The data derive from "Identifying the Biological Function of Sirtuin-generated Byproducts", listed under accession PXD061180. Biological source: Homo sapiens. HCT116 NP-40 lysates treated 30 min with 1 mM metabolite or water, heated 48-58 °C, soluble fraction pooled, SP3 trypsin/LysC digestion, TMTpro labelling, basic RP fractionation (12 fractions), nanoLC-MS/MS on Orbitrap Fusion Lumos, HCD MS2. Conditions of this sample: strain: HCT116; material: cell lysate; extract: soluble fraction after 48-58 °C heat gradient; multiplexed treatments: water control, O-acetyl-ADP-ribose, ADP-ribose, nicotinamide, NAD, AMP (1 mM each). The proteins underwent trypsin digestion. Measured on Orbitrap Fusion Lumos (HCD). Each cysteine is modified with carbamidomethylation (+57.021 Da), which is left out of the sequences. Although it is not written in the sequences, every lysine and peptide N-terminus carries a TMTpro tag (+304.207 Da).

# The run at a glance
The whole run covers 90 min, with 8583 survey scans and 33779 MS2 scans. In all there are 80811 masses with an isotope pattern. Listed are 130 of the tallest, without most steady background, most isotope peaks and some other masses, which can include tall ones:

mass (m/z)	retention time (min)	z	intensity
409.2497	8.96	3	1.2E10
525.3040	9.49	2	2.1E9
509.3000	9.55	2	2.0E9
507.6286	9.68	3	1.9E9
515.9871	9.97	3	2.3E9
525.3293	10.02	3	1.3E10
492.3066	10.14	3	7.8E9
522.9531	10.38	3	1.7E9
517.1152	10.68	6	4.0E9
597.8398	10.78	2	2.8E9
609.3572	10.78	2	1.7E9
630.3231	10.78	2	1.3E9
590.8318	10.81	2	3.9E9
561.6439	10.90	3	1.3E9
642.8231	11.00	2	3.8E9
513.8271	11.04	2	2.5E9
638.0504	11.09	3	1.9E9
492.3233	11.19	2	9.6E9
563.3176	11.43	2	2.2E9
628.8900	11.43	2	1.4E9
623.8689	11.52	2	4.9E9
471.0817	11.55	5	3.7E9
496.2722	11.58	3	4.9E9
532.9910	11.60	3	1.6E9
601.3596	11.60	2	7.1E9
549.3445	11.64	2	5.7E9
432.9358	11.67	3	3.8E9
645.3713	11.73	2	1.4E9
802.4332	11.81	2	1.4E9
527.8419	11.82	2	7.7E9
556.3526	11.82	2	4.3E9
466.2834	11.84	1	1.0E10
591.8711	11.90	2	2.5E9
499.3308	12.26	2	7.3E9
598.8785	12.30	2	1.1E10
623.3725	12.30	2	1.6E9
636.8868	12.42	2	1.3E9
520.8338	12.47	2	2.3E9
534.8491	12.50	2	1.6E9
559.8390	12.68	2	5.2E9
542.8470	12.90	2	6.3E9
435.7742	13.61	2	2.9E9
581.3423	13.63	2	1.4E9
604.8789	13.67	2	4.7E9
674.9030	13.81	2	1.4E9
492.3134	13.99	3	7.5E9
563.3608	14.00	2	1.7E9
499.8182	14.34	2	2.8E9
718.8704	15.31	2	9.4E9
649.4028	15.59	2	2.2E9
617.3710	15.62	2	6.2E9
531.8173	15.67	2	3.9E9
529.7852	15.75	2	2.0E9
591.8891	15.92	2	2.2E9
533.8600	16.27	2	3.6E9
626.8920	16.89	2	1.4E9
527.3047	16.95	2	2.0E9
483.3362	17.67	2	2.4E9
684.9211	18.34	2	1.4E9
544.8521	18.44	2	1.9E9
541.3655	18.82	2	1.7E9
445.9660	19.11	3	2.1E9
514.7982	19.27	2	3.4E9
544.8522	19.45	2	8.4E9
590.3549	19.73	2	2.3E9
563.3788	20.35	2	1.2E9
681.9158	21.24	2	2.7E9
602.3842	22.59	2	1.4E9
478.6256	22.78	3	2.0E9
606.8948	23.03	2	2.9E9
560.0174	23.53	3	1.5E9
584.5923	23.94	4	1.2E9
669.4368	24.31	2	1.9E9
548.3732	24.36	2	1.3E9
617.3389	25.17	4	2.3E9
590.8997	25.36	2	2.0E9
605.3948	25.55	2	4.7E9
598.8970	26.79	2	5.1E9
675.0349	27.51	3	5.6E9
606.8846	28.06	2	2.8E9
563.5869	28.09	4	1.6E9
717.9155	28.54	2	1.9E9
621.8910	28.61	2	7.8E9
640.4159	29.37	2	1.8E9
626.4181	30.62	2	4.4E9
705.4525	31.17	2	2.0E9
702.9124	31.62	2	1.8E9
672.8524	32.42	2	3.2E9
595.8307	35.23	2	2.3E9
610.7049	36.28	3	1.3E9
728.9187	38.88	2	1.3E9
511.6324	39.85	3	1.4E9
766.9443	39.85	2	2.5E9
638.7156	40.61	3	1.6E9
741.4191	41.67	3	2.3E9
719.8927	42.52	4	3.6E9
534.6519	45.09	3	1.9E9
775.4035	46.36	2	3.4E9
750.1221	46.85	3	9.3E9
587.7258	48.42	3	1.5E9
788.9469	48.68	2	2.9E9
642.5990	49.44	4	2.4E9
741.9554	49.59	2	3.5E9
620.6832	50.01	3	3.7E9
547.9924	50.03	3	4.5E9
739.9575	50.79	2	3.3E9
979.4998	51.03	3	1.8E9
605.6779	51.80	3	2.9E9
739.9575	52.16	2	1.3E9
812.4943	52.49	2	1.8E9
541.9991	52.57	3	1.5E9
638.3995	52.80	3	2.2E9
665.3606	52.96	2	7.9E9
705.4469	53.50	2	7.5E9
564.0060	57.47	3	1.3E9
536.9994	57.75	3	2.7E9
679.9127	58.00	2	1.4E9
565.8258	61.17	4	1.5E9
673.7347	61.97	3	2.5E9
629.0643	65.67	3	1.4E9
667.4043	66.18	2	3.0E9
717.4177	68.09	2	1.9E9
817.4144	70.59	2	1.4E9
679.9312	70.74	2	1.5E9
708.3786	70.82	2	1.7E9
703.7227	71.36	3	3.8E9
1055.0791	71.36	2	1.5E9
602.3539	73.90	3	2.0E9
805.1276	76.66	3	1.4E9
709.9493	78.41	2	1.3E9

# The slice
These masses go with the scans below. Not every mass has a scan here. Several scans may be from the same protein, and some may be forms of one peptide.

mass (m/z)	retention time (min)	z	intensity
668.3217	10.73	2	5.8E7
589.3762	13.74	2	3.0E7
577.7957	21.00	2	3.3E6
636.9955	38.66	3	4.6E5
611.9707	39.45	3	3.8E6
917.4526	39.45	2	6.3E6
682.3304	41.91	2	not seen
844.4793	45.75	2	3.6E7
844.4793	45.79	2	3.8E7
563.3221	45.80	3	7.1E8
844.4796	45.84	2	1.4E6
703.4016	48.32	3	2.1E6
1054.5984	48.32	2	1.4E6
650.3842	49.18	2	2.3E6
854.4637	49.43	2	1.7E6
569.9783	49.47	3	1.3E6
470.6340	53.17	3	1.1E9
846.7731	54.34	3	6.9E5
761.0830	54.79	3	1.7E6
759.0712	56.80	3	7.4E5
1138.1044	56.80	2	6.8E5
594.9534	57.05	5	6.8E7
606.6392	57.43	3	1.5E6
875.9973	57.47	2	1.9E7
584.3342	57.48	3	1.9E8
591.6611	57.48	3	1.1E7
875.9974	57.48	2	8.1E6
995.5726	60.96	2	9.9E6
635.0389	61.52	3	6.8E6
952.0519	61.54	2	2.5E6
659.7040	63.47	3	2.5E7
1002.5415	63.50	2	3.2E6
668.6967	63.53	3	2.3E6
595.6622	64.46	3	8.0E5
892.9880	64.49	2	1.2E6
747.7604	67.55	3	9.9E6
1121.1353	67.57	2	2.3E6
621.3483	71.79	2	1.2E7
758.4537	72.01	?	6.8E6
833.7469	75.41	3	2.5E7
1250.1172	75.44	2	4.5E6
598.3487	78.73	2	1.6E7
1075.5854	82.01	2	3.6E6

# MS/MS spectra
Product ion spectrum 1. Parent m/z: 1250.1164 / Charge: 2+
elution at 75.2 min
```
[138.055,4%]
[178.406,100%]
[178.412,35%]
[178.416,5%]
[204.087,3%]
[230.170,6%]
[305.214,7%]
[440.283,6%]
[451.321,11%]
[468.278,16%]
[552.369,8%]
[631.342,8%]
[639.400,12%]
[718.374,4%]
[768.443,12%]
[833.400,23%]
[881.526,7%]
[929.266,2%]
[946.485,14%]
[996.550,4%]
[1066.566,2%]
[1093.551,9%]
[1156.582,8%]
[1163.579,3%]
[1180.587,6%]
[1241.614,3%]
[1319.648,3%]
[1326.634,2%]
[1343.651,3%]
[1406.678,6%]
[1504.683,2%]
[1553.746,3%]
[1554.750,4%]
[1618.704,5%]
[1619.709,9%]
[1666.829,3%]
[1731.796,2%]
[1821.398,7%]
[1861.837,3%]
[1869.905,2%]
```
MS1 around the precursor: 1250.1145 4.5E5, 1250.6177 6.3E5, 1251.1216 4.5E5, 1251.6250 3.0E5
Rank 1: YYSDLFSYCDIESTK
Match confidence: 0.99
From: RalBP1-associated Eps domain-containing protein 1 (REPS1, Q96D71)
Matched peaks:
305.21	whole tag
440.28	a1
451.32	y1
468.28	b1
552.37	y2
631.34	b2
639.40	y3
718.37	b3
768.44	y4
833.40	b4
881.53	y5
946.49	b5
996.55	y6
1093.55	b6
1156.58	y7
1180.59	b7
1241.61	precursor-NH3^2
1319.65	y8
1343.65	b8
1406.68	y9
1553.75	y10
1554.75	y10 isotope
1618.70	b10
1619.71	b10 isotope
1666.83	y11
1731.80	b11

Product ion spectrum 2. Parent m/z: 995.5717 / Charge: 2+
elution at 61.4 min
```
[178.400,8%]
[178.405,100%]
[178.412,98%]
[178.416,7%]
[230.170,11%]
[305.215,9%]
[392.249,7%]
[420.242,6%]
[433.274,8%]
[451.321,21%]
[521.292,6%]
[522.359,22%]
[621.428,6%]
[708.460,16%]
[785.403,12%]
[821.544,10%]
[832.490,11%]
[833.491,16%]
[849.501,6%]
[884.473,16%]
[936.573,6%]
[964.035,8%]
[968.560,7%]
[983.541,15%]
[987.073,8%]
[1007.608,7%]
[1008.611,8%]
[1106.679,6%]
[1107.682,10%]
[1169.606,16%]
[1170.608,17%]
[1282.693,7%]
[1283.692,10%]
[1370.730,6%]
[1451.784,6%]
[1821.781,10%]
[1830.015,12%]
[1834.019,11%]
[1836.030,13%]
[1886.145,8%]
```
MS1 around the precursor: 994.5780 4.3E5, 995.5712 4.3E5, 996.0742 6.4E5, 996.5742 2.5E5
Rank 1: SEYTVVADISVAK
Match confidence: 0.99
From: Alcohol dehydrogenase class-3 (ADH5, P11766)
Matched peaks:
305.22	whole tag
392.25	b1
451.32	y1
521.29	b2
522.36	y2
621.43	y3
708.46	y4
785.40	b4
821.54	y5
884.47	b5
936.57	y6
983.54	b6
1007.61	y7
1008.61	y7 isotope
1106.68	y8
1169.61	b8
1170.61	b8 isotope
1282.69	b9
1283.69	b9 isotope

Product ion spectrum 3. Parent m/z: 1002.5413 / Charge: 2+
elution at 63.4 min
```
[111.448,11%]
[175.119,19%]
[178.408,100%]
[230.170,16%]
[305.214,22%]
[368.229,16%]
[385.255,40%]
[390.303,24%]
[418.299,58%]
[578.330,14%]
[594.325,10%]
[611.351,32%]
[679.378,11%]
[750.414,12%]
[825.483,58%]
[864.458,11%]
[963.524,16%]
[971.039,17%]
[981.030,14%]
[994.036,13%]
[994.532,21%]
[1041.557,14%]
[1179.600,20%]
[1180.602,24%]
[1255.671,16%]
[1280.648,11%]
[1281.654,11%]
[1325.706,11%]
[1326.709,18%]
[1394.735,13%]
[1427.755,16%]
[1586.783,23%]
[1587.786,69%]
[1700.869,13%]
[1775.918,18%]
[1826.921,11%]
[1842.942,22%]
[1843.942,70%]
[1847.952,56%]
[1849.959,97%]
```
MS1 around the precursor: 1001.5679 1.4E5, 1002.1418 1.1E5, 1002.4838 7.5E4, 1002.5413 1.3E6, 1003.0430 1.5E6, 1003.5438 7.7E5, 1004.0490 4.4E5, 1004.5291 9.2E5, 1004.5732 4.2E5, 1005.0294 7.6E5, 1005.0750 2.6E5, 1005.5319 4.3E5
Rank 1: ICTANVTDTIPEPLR
Match confidence: 0.99
From: Lon protease homolog, mitochondrial (LONP1, P36776)
Matched peaks:
175.12	y1
305.21	whole tag
368.23	y3-NH3
385.26	y3
390.30	a1
418.30	b1
578.33	b2
594.33	y5-NH3
611.35	y5
679.38	b3
750.41	b4
825.48	y7
864.46	b5
963.52	b6
994.04	precursor-NH3^2
994.53	precursor-NH3^2 isotope
1041.56	y9
1179.60	b8
1180.60	b8 isotope
1280.65	b9
1281.65	b9 isotope
1325.71	y12
1326.71	y12 isotope
1586.78	y14

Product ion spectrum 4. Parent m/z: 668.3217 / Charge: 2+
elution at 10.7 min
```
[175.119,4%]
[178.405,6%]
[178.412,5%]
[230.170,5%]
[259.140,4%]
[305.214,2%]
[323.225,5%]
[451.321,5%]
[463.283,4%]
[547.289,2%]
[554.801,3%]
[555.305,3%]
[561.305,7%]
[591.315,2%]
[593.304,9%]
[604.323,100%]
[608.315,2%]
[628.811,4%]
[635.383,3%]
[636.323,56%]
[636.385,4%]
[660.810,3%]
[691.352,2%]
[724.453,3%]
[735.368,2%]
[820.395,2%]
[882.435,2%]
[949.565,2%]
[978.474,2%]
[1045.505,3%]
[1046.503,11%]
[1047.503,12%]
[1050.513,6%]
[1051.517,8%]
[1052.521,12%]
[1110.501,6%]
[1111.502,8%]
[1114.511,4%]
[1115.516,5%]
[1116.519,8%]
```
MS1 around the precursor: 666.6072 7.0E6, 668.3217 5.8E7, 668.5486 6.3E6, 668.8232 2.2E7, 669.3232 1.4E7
Rank 1: M[Oxidation]EM[Oxidation]AFNTR
Match confidence: 0.90
From: Neurolysin, mitochondrial (NLN, Q9BYT8)
Matched peaks:
175.12	y1
259.14	y2-NH3
305.21	whole tag
608.32	y5
636.32	precursor-CH4SO^2
691.35	y6-CH4SO
735.37	b4-CH4SO
820.40	y7-CH4SO
882.44	b5-CH4SO

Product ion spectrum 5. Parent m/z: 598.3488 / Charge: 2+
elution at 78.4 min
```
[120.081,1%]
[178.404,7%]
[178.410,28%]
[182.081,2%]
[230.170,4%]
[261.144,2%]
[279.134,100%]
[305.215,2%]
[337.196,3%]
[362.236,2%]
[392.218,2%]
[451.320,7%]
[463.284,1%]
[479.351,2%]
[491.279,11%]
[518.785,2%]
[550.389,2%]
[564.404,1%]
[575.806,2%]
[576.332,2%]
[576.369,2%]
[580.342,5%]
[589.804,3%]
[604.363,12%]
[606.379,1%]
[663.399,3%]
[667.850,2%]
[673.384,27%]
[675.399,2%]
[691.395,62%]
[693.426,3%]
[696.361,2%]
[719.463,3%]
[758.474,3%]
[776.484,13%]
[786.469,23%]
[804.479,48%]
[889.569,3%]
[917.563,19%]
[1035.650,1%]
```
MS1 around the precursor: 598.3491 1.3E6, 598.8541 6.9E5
Rank 1: GELSIIPY
Match confidence: 0.99
From: Lysine--tRNA ligase (KARS1, Q15046)
Matched peaks:
182.08	y1
279.13	y2
305.22	whole tag
362.24	b1
392.22	y3
463.28	a2
491.28	b2
576.37	a3
604.36	b3
663.40	a4
673.38	b4-H2O
691.40	b4
776.48	a5
786.47	b5-H2O
804.48	b5
889.57	a6
917.56	b6

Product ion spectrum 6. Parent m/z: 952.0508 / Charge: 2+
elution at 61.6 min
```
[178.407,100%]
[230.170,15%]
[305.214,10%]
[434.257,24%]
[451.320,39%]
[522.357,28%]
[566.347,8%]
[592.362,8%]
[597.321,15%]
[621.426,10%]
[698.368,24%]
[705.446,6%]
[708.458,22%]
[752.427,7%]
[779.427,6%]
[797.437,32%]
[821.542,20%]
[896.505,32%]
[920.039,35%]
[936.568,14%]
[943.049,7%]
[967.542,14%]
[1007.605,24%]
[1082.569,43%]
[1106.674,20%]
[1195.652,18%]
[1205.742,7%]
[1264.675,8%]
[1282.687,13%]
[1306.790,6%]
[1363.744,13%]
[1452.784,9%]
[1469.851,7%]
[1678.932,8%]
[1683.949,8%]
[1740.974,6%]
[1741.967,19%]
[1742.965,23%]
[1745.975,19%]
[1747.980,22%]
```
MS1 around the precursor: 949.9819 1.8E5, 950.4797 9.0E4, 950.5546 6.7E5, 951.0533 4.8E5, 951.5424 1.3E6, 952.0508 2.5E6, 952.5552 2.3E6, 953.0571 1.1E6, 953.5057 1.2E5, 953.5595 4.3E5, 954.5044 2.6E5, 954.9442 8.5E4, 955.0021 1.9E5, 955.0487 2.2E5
Against scan 2, this peptide measures about 87.04 Da lighter. Recurring here: scan 2's y1, y2, y3, y4, y5, y6, y7 and y8. Shifted by that mass: scan 2's b2 to 434.26 (b1 here), b4 to 698.37 (b3 here), b5 to 797.44 (b4 here), b6 to 896.51 (b5 here), b8 to 1082.57 (b7 here).
Rank 1: EYTVVADISVAK
Match confidence: 0.90
From: Alcohol dehydrogenase class-3 (ADH5, P11766)
Matched peaks:
305.21	whole tag
434.26	b1
451.32	y1
522.36	y2
597.32	b2
621.43	y3
698.37	b3
708.46	y4
779.43	b4-H2O
797.44	b4
821.54	y5
896.51	b5
936.57	y6
943.05	precursor-H2O^2
967.54	b6
1007.61	y7
1082.57	b7
1106.67	y8
1195.65	b8
1205.74	y9
1264.68	b9-H2O
1282.69	b9
1306.79	y10
1363.74	b10-H2O
1452.78	b11
1469.85	y11

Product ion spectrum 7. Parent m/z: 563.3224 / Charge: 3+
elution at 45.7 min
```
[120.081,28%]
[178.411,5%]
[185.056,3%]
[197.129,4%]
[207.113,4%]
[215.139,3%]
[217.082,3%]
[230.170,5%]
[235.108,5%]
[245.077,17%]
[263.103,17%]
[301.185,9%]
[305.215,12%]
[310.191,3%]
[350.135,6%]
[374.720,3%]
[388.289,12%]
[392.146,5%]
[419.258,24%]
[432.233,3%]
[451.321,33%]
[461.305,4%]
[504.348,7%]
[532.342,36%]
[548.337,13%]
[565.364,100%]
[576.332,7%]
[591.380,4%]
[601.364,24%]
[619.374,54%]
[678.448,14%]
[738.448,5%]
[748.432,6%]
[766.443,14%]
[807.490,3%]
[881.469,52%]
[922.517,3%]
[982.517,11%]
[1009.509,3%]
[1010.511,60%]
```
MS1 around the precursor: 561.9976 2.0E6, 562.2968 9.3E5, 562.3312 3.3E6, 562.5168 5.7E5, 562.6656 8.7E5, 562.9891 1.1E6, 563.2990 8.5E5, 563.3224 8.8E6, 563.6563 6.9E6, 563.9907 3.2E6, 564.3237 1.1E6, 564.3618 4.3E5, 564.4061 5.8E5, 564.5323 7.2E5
Rank 1: NLSFDEINK
Match confidence: 0.99
From: Alcohol dehydrogenase class-3 (ADH5, P11766)
Matched peaks:
120.08	imm(F)
207.11	internal-SF-CO
217.08	internal-DE-CO
235.11	internal-SF
245.08	internal-DE
263.10	internal-FD
305.22	whole tag
350.14	internal-SFD
392.15	internal-FDE
419.26	b1
451.32	y1
504.35	a2
532.34	b2
548.34	y2-NH3
565.36	y2
591.38	a3
601.36	b3-H2O
619.37	b3
678.45	y3
738.45	a4
748.43	b4-H2O
766.44	b4
807.49	y4
881.47	b5
922.52	y5
982.52	a6
1010.51	b6

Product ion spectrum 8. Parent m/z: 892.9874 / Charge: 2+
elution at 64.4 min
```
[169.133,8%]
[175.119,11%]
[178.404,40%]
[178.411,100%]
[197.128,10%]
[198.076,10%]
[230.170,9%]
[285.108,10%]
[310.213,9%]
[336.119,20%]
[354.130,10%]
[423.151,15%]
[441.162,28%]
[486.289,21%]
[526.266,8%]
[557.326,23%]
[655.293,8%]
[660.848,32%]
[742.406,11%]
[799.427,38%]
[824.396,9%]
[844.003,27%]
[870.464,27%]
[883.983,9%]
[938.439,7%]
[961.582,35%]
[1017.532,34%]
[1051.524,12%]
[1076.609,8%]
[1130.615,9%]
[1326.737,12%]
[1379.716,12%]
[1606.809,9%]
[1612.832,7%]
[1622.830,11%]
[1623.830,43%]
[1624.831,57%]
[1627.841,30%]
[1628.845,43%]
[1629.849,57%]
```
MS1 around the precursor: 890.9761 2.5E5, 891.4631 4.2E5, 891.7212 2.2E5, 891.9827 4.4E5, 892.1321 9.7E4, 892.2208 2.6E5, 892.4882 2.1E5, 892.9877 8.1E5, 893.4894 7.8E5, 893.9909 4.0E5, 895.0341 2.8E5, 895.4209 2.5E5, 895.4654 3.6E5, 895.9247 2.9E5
Rank 1: TSSEDNLYLAVLR
Match confidence: 0.90
From: Isoform 4 of Plectin (PLEC, Q15149-4)
Matched peaks:
175.12	y1
824.40	b5
883.98	precursor-H2O^2
938.44	b6
961.58	y8
1051.52	b7
1076.61	y9
1379.72	y12

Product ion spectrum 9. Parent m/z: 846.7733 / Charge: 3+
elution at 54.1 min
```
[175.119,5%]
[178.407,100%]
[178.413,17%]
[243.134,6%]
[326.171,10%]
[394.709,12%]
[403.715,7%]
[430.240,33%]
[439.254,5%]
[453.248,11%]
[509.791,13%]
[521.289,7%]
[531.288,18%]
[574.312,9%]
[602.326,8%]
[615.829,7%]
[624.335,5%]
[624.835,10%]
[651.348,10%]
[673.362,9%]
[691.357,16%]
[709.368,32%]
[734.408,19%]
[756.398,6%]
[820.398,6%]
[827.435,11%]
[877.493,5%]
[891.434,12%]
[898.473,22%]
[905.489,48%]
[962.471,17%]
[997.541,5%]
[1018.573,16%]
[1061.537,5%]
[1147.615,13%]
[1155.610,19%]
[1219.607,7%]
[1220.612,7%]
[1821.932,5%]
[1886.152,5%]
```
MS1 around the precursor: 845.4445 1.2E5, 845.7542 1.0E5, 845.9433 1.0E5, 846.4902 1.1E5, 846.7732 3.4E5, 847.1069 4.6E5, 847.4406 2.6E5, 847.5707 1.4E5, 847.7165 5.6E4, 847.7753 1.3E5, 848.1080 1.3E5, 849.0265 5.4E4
Rank 1: TDTSPVLETAGTVAAM[Oxidation]AATPSAR
Match confidence: 0.99
From: Pseudouridylate synthase TRUB1 (TRUB1, Q8WWH5)
Matched peaks:
175.12	y1
243.13	internal-LE
430.24	y4
439.25	internal-PVLE
521.29	b2
531.29	y5
602.33	y6
673.36	y7
691.36	b4-H2O
709.37	b4
756.40	y8-CH4SO
820.40	y8
827.44	y9-CH4SO
877.49	a6
891.43	y9
898.47	y10-CH4SO
905.49	b6
962.47	y10
997.54	y11-CH4SO
1018.57	b7
1061.54	y11
1147.62	b8
1155.61	y13-CH4SO
1219.61	y13
1220.61	y13 isotope

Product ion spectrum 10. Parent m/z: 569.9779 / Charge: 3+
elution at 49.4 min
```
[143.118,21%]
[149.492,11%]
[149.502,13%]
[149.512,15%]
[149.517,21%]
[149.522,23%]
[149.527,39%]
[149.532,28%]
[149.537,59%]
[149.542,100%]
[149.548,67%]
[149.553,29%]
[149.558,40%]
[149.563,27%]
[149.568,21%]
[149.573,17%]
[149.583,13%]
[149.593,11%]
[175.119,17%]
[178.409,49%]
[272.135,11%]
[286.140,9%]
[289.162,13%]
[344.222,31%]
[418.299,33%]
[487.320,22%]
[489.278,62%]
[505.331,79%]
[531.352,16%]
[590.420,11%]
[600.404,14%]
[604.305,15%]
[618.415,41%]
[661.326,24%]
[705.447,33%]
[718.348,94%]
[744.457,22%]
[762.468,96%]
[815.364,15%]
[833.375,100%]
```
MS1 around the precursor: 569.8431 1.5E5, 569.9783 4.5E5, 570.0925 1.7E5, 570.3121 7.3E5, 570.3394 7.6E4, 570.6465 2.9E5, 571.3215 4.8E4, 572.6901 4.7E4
Rank 1: LSLSGLDGGDSINR
Match confidence: 0.99
From: Ubiquitin carboxyl-terminal hydrolase 34 (USP34, Q70CQ2)
Matched peaks:
175.12	y1
272.14	y2-NH3
286.14	internal-GLD
289.16	y2
418.30	b1
487.32	b2-H2O
489.28	y4
505.33	b2
590.42	a3
600.40	b3-H2O
604.31	y5
618.42	b3
661.33	y6
705.45	b4
718.35	y7
744.46	b5-H2O
762.47	b5
815.36	y8-H2O
833.38	y8

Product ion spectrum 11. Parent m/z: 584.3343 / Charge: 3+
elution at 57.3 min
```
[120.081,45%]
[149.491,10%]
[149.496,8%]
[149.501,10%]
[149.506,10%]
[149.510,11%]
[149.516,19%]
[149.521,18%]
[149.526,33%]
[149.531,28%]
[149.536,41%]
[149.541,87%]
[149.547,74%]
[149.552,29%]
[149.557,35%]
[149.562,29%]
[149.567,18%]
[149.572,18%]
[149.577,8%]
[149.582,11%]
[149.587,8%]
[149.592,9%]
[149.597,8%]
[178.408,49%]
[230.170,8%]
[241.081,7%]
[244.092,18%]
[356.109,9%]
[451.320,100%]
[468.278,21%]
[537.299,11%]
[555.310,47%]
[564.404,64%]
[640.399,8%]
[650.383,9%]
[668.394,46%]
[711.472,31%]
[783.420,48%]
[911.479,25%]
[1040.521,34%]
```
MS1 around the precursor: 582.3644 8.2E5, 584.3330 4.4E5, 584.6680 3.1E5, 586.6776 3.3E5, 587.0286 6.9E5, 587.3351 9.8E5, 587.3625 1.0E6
Rank 1: YSIDQEFLK
Match confidence: 0.99
From: Neurolysin, mitochondrial (NLN, Q9BYT8)
Matched peaks:
120.08	imm(F)
244.09	internal-DQ
451.32	y1
468.28	b1
537.30	b2-H2O
555.31	b2
564.40	y2
640.40	a3
650.38	b3-H2O
668.39	b3
711.47	y3
783.42	b4
911.48	b5
1040.52	b6

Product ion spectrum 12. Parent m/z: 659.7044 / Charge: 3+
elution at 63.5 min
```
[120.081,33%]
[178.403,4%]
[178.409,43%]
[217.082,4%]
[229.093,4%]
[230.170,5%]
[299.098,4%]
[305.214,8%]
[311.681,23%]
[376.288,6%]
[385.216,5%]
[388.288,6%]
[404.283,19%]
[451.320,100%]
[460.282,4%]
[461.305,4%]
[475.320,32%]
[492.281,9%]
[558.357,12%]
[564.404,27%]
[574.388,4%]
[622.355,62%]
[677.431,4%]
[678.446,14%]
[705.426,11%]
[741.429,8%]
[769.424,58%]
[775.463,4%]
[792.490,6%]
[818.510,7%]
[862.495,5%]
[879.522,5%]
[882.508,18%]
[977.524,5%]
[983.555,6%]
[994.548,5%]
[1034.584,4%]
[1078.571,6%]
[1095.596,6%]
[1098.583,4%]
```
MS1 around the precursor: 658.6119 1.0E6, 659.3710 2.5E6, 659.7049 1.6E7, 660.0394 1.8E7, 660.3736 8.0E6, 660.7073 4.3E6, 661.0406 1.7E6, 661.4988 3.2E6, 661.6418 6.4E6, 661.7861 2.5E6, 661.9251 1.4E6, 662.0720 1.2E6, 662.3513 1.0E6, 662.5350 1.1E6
Rank 1: VAM[Oxidation]FLTDSNNIK
Match confidence: 0.99
From: Lysine--tRNA ligase (KARS1, Q15046)
Matched peaks:
120.08	imm(F)
217.08	internal-TD
229.09	internal-NN
305.21	whole tag
376.29	a1
404.28	b1
451.32	y1
475.32	b2
558.36	b3-CH4SO
564.40	y2
622.36	b3
678.45	y3
705.43	b4-CH4SO
741.43	a4
769.42	b4
775.46	y4-NH3
792.49	y4
818.51	b5-CH4SO
862.50	y5-NH3
879.52	y5
882.51	b5
977.52	y6-NH3
983.56	b6
994.55	y6
1034.58	b7-CH4SO
1078.57	y7-NH3
1095.60	y7
1098.58	b7

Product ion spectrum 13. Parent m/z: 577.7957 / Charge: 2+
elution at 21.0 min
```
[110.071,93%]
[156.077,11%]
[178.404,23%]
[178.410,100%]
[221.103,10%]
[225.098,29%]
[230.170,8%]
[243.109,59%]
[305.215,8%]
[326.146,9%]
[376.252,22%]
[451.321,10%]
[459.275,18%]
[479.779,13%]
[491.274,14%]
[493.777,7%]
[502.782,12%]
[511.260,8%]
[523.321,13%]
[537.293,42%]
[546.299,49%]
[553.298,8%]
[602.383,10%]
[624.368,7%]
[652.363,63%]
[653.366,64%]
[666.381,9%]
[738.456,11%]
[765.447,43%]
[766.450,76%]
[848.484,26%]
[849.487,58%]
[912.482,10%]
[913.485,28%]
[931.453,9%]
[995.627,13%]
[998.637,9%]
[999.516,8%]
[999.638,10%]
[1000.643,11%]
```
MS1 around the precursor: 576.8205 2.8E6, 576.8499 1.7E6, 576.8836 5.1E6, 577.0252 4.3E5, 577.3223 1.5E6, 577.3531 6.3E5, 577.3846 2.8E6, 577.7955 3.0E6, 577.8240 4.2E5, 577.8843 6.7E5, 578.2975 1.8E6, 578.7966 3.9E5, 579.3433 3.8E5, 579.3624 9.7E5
Rank 1: AFELM[Oxidation]HS
Match confidence: 0.98
From: Alcohol dehydrogenase class-3 (ADH5, P11766)
Matched peaks:
110.07	imm(H)
225.10	y2-H2O
243.11	y2
305.22	whole tag
326.15	y3-CH4SO
376.25	b1
523.32	b2
624.37	a3
652.36	b3
765.45	b4
848.48	b5-CH4SO
912.48	b5

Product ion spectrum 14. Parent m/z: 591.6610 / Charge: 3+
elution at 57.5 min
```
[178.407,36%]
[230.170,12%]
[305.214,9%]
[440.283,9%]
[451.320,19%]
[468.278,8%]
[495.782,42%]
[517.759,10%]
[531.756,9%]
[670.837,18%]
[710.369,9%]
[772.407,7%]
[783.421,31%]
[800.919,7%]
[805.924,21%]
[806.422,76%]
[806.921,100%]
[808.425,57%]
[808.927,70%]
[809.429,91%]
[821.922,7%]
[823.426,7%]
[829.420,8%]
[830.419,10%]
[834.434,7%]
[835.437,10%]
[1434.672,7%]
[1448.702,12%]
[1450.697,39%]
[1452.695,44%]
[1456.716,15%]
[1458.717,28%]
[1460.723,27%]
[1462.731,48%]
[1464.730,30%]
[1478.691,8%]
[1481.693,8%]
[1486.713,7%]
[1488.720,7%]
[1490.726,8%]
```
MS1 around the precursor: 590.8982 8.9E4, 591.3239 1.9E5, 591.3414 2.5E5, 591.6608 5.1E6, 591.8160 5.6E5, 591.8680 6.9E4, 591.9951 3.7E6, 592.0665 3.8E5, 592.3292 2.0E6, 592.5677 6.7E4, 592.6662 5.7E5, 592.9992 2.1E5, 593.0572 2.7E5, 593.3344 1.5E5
Rank 1: unknown

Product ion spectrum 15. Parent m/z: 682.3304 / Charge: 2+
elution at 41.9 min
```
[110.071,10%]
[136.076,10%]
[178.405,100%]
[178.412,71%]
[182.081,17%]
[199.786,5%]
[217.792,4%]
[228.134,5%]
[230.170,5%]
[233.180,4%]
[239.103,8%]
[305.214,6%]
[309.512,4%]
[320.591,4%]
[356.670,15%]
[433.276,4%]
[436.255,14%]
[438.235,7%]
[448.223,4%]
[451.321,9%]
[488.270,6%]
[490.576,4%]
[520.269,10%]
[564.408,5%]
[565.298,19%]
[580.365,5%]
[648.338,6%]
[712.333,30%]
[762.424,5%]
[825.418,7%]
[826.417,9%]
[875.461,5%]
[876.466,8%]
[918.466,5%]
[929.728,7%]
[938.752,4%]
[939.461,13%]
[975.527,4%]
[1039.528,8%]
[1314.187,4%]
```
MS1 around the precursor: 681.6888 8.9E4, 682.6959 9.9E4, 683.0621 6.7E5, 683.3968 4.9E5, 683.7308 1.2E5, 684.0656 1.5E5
Rank 1: MEM[Oxidation]INVSGY
Match confidence: 0.99
From: Lon protease homolog, mitochondrial (LONP1, P36776)
Matched peaks:
136.08	imm(Y)
182.08	y1
239.10	y2
305.21	whole tag
436.26	b1
565.30	b2
648.34	b3-CH4SO
712.33	b3
825.42	b4
875.46	b5-CH4SO
939.46	b5

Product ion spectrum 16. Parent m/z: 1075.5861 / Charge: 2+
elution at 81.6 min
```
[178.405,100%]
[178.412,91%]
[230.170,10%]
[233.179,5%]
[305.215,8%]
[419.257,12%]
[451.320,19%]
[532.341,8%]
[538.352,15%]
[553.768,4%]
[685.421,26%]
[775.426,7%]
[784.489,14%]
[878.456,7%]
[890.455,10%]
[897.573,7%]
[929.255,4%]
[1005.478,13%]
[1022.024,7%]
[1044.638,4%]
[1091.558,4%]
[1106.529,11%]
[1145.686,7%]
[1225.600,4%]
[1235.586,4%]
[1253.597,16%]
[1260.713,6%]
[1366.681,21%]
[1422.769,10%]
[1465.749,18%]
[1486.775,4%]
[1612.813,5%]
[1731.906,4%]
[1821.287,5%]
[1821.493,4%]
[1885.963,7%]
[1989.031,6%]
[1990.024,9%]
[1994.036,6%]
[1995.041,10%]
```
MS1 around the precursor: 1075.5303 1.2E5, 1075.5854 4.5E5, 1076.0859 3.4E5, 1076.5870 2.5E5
Rank 1: NLNEDDTFLVFSK
Match confidence: 0.99
From: Neurolysin, mitochondrial (NLN, Q9BYT8)
Matched peaks:
305.22	whole tag
419.26	b1
451.32	y1
532.34	b2
538.35	y2
685.42	y3
775.43	b4
784.49	y4
890.46	b5
897.57	y5
1005.48	b6
1044.64	y6
1106.53	b7
1145.69	y7
1225.60	a8
1235.59	b8-H2O
1253.60	b8
1260.71	y8
1366.68	b9
1465.75	b10
1486.78	y10-H2O
1612.81	b11
1731.91	y12

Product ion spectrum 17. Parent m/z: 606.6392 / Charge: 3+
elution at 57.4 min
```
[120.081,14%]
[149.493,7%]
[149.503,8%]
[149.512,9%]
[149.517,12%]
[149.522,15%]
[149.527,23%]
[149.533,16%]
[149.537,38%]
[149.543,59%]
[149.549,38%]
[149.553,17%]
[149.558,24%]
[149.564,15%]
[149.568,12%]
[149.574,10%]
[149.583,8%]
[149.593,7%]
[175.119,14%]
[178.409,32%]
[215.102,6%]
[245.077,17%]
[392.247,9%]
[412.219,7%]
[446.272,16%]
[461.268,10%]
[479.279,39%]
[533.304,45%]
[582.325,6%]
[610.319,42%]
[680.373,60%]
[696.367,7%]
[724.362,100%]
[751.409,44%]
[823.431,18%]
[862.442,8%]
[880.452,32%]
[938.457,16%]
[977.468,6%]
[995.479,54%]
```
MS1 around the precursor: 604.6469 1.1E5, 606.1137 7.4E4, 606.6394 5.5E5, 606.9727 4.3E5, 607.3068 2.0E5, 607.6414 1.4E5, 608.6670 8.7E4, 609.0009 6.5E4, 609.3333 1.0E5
Rank 1: SSMNVDEAFSSLAR
Match confidence: 0.99
From: Ras-related protein Rab-13 (RAB13, P51153)
Matched peaks:
120.08	imm(F)
175.12	y1
215.10	internal-VD
245.08	internal-DE
392.25	b1
446.27	y4
461.27	b2-H2O
479.28	b2
533.30	y5
582.33	a3
610.32	b3
680.37	y6
696.37	a4
724.36	b4
751.41	y7
823.43	b5
862.44	y8-H2O
880.45	y8
938.46	b6
977.47	y9-H2O
995.48	y9

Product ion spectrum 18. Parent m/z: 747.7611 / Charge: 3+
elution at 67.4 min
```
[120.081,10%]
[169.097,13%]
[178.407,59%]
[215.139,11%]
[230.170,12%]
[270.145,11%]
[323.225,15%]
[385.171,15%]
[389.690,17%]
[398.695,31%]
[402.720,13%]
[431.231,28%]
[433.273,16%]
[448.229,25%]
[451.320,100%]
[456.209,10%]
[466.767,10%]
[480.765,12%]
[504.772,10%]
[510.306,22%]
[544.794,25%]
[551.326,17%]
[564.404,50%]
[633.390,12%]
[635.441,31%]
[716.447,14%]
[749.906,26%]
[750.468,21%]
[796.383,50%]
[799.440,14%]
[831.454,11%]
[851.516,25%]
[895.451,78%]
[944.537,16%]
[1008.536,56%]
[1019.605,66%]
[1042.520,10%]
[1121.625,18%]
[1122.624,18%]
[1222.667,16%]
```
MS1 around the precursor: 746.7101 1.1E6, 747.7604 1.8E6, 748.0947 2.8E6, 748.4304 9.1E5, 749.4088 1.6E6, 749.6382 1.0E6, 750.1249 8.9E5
Rank 1: QM[Oxidation]TDVLLTPATDALK
Match confidence: 0.99
From: Nuclear pore complex protein Nup93 (NUP93, Q8N1F7)
Matched peaks:
169.10	internal-PA
215.14	internal-LT
270.15	internal-TPA
385.17	internal-PATD
433.27	b1
451.32	y1
456.21	internal-PATDA
510.31	y7^2
564.40	y2
635.44	y3
750.47	y4
796.38	b4
831.45	b5-CH4SO
851.52	y5
895.45	b5
944.54	b6-CH4SO
1008.54	b6
1019.61	y7
1121.63	b7
1122.62	b7 isotope
1222.67	b8

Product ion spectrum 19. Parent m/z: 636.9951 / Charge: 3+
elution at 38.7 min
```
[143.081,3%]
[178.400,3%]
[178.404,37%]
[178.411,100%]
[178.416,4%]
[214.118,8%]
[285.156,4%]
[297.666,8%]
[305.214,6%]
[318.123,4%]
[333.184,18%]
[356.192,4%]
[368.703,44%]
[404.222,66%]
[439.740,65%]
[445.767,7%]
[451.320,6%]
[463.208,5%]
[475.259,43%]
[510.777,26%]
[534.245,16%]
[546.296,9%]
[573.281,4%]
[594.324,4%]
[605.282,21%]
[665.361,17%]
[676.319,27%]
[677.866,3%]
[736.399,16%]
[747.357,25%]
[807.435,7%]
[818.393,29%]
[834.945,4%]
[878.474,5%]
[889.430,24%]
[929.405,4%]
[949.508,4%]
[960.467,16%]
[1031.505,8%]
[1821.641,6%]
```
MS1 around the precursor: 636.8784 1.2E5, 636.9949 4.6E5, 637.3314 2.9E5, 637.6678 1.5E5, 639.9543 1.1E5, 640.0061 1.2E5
Rank 1: M[Oxidation]AAAAAAAAAAAAAAQCR
Match confidence: 0.99
From: Ligand-dependent nuclear receptor corepressor-like protein (LCORL, Q8N3X6)
Matched peaks:
214.12	internal-AAA
285.16	internal-AAAA
305.21	whole tag
318.12	y2-NH3
463.21	y3
534.25	y4
594.32	b3
605.28	y5
665.36	b4
676.32	y6
736.40	b5
747.36	y7
807.44	b6
818.39	y8
878.47	b7
889.43	y9
949.51	b8
960.47	y10
1031.51	y11

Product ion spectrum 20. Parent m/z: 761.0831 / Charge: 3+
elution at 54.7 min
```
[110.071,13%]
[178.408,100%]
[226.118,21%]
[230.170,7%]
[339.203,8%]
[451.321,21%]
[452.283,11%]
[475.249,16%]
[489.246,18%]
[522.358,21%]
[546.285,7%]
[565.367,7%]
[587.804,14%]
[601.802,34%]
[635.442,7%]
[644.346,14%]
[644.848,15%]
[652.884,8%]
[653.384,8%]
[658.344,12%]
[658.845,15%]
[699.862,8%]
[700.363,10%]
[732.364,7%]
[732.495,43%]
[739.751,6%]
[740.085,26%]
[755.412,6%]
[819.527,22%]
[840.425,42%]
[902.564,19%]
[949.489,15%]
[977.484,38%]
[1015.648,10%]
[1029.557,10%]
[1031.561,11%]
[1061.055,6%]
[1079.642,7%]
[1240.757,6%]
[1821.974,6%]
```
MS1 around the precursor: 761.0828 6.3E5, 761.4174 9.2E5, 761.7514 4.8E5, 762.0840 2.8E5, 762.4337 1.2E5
Rank 1: FICDHPQIM[Oxidation]SPLAK
Match confidence: 0.99
From: Lysine--tRNA ligase (KARS1, Q15046)
Matched peaks:
110.07	imm(H)
226.12	internal-PQ
339.20	internal-PQI
451.32	y1
452.28	b1
489.25	b5^2
522.36	y2
565.37	b2
601.80	b7^2
635.44	y3
652.88	y9^2
653.38	y9^2 isotope
658.34	b8^2
658.85	b8^2 isotope
732.50	y4
739.75	precursor-CH4SO^3
755.41	precursor-NH3^3
819.53	y5
840.43	b4
902.56	y6-CH4SO
949.49	a5
977.48	b5
1015.65	y7-CH4SO
1079.64	y7
1240.76	y9-CH4SO

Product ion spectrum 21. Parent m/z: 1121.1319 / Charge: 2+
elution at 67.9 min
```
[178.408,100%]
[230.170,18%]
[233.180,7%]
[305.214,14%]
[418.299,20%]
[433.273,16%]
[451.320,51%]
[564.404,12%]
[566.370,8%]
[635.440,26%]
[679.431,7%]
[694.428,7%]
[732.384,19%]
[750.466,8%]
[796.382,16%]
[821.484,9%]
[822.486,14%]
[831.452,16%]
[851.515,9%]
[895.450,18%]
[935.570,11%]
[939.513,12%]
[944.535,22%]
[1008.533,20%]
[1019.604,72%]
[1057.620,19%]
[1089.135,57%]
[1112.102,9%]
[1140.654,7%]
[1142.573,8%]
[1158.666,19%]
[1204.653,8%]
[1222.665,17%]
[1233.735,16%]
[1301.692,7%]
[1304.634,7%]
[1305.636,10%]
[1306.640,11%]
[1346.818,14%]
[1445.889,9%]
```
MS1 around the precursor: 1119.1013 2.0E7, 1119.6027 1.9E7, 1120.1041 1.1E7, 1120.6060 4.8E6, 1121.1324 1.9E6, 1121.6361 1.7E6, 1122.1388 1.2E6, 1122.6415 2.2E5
The same neutral mass as scan 18, in a different charge state and at about the same time. Recurring here: scan 18's b6, b8, y1, y2, y3, y4, y5 and y7.
Rank 1: QM[Oxidation]TDVLLTPATDALK
Match confidence: 0.99
From: Nuclear pore complex protein Nup93 (NUP93, Q8N1F7)
Matched peaks:
305.21	whole tag
433.27	b1
451.32	y1
564.40	y2
635.44	y3
732.38	b4-CH4SO
750.47	y4
796.38	b4
822.49	y13-H2O^2
831.45	b5-CH4SO
851.52	y5
895.45	b5
944.54	b6-CH4SO
1008.53	b6
1019.60	y7
1057.62	b7-CH4SO
1089.14	precursor-CH4SO^2
1158.67	b8-CH4SO
1204.65	b8-H2O
1222.67	b8
1233.74	y9
1346.82	y10
1445.89	y11

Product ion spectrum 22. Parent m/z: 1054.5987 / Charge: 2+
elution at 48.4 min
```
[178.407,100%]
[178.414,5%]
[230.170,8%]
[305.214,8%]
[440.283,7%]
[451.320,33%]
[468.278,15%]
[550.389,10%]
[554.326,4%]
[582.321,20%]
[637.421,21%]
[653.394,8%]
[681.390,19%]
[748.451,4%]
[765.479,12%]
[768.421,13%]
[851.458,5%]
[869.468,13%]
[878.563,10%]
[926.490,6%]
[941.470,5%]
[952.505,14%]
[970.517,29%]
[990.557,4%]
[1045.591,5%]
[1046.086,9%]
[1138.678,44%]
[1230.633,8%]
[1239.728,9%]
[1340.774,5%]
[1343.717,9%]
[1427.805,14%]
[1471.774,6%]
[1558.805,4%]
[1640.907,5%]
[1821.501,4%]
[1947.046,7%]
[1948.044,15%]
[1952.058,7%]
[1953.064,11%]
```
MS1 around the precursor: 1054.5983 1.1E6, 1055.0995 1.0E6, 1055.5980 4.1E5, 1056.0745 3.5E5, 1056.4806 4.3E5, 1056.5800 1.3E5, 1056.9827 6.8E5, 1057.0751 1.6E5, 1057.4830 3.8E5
Rank 1: YNVSTTPYLQSVK
Match confidence: 0.99
From: Cytoskeleton-associated protein 2 (CKAP2, Q8WWK9)
Matched peaks:
305.21	whole tag
440.28	a1
451.32	y1
468.28	b1
550.39	y2
554.33	a2
582.32	b2
637.42	y3
653.39	a3
681.39	b3
748.45	y4-NH3
765.48	y4
768.42	b4
851.46	b5-H2O
869.47	b5
878.56	y5
952.51	b6-H2O
970.52	b6
1045.59	precursor-H2O^2
1046.09	precursor-NH3^2
1138.68	y7
1230.63	b8
1239.73	y8
1340.77	y9
1343.72	b9
1427.81	y10
1471.77	b10
1558.81	b11
1640.91	y12

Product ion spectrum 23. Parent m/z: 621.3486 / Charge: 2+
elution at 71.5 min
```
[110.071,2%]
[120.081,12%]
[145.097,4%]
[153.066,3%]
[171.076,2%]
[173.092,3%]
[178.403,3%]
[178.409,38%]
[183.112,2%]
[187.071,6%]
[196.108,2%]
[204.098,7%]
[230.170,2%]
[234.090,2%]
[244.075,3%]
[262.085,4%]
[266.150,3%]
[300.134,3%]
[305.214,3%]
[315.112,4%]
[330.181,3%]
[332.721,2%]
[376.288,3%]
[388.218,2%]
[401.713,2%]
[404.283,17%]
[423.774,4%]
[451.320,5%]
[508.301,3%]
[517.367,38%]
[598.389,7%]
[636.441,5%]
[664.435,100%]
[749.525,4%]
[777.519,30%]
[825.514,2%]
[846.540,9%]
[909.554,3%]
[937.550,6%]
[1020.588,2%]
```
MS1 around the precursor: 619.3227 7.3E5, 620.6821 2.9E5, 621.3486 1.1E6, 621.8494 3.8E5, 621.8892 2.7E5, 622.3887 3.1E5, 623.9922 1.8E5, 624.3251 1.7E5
Rank 1: VLFICTAN
Match confidence: 0.99
From: Lon protease homolog, mitochondrial (LONP1, P36776)
Matched peaks:
120.08	imm(F)
145.10	internal-TA-CO
173.09	internal-TA
187.07	y2-NH3
204.10	y2
234.09	internal-CT-CO
244.08	internal-CT-H2O
262.09	internal-CT
305.21	whole tag
376.29	a1
404.28	b1
517.37	b2
636.44	a3
664.44	b3
749.53	a4
777.52	b4
909.55	a5
937.55	b5
1020.59	b6-H2O

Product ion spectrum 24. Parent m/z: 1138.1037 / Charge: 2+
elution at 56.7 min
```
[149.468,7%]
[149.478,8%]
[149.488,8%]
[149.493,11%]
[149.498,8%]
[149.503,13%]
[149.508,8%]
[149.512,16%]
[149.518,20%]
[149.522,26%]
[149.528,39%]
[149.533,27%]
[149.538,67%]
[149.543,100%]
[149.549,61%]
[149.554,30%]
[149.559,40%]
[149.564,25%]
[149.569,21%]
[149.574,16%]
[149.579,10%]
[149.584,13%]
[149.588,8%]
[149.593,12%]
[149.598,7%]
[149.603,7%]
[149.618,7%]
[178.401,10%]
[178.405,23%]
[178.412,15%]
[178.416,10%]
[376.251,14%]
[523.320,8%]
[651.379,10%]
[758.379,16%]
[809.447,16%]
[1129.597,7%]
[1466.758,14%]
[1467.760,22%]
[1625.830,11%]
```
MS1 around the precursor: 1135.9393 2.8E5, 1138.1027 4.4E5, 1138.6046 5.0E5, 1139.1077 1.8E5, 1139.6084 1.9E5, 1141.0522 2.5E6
Rank 1: AFQGTPLAQAVEGPSENVR
Match confidence: 0.85
From: Cytochrome b-c1 complex subunit 1, mitochondrial (UQCRC1, P31930)
Matched peaks:
376.25	b1
523.32	b2
651.38	b3
758.38	y7
809.45	b5
1129.60	precursor-NH3^2
1466.76	y14
1467.76	y14 isotope

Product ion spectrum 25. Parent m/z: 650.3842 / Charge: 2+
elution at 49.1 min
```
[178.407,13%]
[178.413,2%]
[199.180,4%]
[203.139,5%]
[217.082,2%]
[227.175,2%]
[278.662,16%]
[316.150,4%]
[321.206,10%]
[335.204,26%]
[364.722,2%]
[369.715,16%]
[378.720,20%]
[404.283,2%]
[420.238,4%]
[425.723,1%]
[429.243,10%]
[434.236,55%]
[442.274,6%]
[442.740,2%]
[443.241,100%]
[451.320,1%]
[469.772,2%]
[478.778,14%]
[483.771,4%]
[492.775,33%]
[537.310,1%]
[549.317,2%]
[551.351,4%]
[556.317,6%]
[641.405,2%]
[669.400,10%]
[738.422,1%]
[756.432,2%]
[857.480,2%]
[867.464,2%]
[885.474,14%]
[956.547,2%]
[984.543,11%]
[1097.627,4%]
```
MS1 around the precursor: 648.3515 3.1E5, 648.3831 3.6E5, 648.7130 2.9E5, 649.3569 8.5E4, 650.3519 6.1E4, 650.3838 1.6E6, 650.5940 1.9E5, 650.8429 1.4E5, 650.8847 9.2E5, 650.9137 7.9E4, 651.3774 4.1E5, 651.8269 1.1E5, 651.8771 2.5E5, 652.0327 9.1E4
Rank 1: HNLSEVLLA
Match confidence: 0.99
From: Nuclear pore complex protein Nup93 (NUP93, Q8N1F7)
Matched peaks:
199.18	internal-LL-CO
203.14	y2
217.08	internal-SE
227.18	internal-LL
316.15	internal-SEV
369.72	b4-H2O^2
378.72	b4^2
434.24	b5-H2O^2
442.27	b1
443.24	b5^2
483.77	b6-H2O^2
492.78	b6^2
549.32	b7^2
556.32	b2
641.41	a3
669.40	b3
738.42	b4-H2O
756.43	b4
857.48	a5
867.46	b5-H2O
885.47	b5
956.55	a6
984.54	b6
1097.63	b7

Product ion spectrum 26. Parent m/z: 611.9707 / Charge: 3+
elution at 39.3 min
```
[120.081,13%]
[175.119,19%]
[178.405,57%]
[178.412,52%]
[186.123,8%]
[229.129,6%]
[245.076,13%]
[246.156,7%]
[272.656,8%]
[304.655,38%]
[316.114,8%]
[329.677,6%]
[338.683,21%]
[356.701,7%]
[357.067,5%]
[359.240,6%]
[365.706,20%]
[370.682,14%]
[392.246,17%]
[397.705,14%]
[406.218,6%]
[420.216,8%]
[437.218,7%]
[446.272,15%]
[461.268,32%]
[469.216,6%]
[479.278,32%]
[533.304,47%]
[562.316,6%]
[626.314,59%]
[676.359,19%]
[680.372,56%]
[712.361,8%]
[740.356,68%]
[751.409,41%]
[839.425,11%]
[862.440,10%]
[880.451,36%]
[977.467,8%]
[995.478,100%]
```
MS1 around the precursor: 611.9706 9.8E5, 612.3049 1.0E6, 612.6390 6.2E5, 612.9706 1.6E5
Against scan 17, this peptide measures about 15.99 Da heavier. Shared peaks include that scan's b2, y1, y4, y5, y6, y7, y8 and y9. Shifted by that mass: that scan's b3 to 626.31, b4 to 740.36, b5 to 839.43.
Rank 1: SSM[Oxidation]NVDEAFSSLAR
Match confidence: 0.99
From: Ras-related protein Rab-13 (RAB13, P51153)
Matched peaks:
120.08	imm(F)
175.12	y1
229.13	y2-NH3
245.08	internal-DE
246.16	y2
316.11	internal-DEA
359.24	y3
392.25	b1
446.27	y4
461.27	b2-H2O
479.28	b2
533.30	y5
562.32	b3-CH4SO
626.31	b3
676.36	b4-CH4SO
680.37	y6
712.36	a4
740.36	b4
751.41	y7
839.43	b5
862.44	y8-H2O
880.45	y8
977.47	y9-H2O
995.48	y9

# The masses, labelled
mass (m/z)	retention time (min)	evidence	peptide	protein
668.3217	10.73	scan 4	M[Oxidation]EM[Oxidation]AFNTR	NLN
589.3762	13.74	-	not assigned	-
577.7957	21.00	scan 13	AFELM[Oxidation]HS	ADH5
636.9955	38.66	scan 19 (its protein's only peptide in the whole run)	M[Oxidation]AAAAAAAAAAAAAAQCR	LCORL (rests on one peptide)
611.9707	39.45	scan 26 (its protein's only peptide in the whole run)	SSM[Oxidation]NVDEAFSSLAR	RAB13 (rests on one peptide)
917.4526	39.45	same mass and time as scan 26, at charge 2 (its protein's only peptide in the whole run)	SSM[Oxidation]NVDEAFSSLAR	RAB13 (rests on one peptide)
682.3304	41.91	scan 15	MEM[Oxidation]INVSGY	LONP1
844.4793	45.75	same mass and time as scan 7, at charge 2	NLSFDEINK	ADH5
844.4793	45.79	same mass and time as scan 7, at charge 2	NLSFDEINK	ADH5
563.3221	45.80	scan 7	NLSFDEINK	ADH5
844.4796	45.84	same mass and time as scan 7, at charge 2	NLSFDEINK	ADH5
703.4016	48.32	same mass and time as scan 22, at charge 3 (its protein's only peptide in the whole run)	YNVSTTPYLQSVK	CKAP2 (rests on one peptide)
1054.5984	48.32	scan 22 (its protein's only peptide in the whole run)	YNVSTTPYLQSVK	CKAP2 (rests on one peptide)
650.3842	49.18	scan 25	HNLSEVLLA	NUP93
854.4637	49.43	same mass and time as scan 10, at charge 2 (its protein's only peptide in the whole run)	LSLSGLDGGDSINR	USP34 (rests on one peptide)
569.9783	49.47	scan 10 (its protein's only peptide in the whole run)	LSLSGLDGGDSINR	USP34 (rests on one peptide)
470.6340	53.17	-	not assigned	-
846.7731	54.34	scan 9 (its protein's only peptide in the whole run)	TDTSPVLETAGTVAAM[Oxidation]AATPSAR	TRUB1 (rests on one peptide)
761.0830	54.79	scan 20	FICDHPQIM[Oxidation]SPLAK	KARS1
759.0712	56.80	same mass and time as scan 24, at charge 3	AFQGTPLAQAVEGPSENVR	UQCRC1
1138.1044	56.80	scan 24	AFQGTPLAQAVEGPSENVR	UQCRC1
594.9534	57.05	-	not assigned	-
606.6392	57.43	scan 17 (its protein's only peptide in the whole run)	SSMNVDEAFSSLAR	RAB13 (rests on one peptide)
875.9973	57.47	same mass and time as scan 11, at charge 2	YSIDQEFLK	NLN
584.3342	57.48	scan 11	YSIDQEFLK	NLN
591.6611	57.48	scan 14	not assigned	-
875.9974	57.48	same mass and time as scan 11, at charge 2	YSIDQEFLK	NLN
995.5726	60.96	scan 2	SEYTVVADISVAK	ADH5
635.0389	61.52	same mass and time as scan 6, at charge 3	EYTVVADISVAK	ADH5
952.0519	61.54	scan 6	EYTVVADISVAK	ADH5
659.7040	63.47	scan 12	VAM[Oxidation]FLTDSNNIK	KARS1
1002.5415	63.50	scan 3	ICTANVTDTIPEPLR	LONP1
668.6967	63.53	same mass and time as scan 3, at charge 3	ICTANVTDTIPEPLR	LONP1
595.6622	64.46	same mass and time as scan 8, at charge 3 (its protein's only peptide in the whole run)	TSSEDNLYLAVLR	PLEC (rests on one peptide)
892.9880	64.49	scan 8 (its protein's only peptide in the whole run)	TSSEDNLYLAVLR	PLEC (rests on one peptide)
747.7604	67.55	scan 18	QM[Oxidation]TDVLLTPATDALK	NUP93
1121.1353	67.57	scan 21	QM[Oxidation]TDVLLTPATDALK	NUP93
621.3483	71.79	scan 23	VLFICTAN	LONP1
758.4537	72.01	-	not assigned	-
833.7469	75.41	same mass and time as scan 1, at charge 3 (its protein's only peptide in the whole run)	YYSDLFSYCDIESTK	REPS1 (rests on one peptide)
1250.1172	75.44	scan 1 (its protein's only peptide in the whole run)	YYSDLFSYCDIESTK	REPS1 (rests on one peptide)
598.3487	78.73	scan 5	GELSIIPY	KARS1
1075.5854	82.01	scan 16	NLNEDDTFLVFSK	NLN

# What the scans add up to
- Scans 2, 6, 7 and 13: 4 peptides of Alcohol dehydrogenase class-3 (ADH5, P11766). These scans cover residues 147-159 and 349-364 of its 374 residues.
- Scans 3, 15 and 23: 3 peptides of Lon protease homolog, mitochondrial (LONP1, P36776). These scans cover residues 633-650 and 653-661 of its 959 residues.
- Scans 4, 11 and 16: 3 peptides of Neurolysin, mitochondrial (NLN, Q9BYT8). These scans cover residues 205-217, 264-271 and 373-381 of its 704 residues.
- Scans 5, 12 and 20: 3 peptides of Lysine--tRNA ligase (KARS1, Q15046). These scans cover residues 194-201, 461-474 and 554-565 of its 597 residues.
- Scans 18, 21 and 25: 2 peptides of Nuclear pore complex protein Nup93 (NUP93, Q8N1F7). These scans cover residues 229-243 and 743-751 of its 819 residues.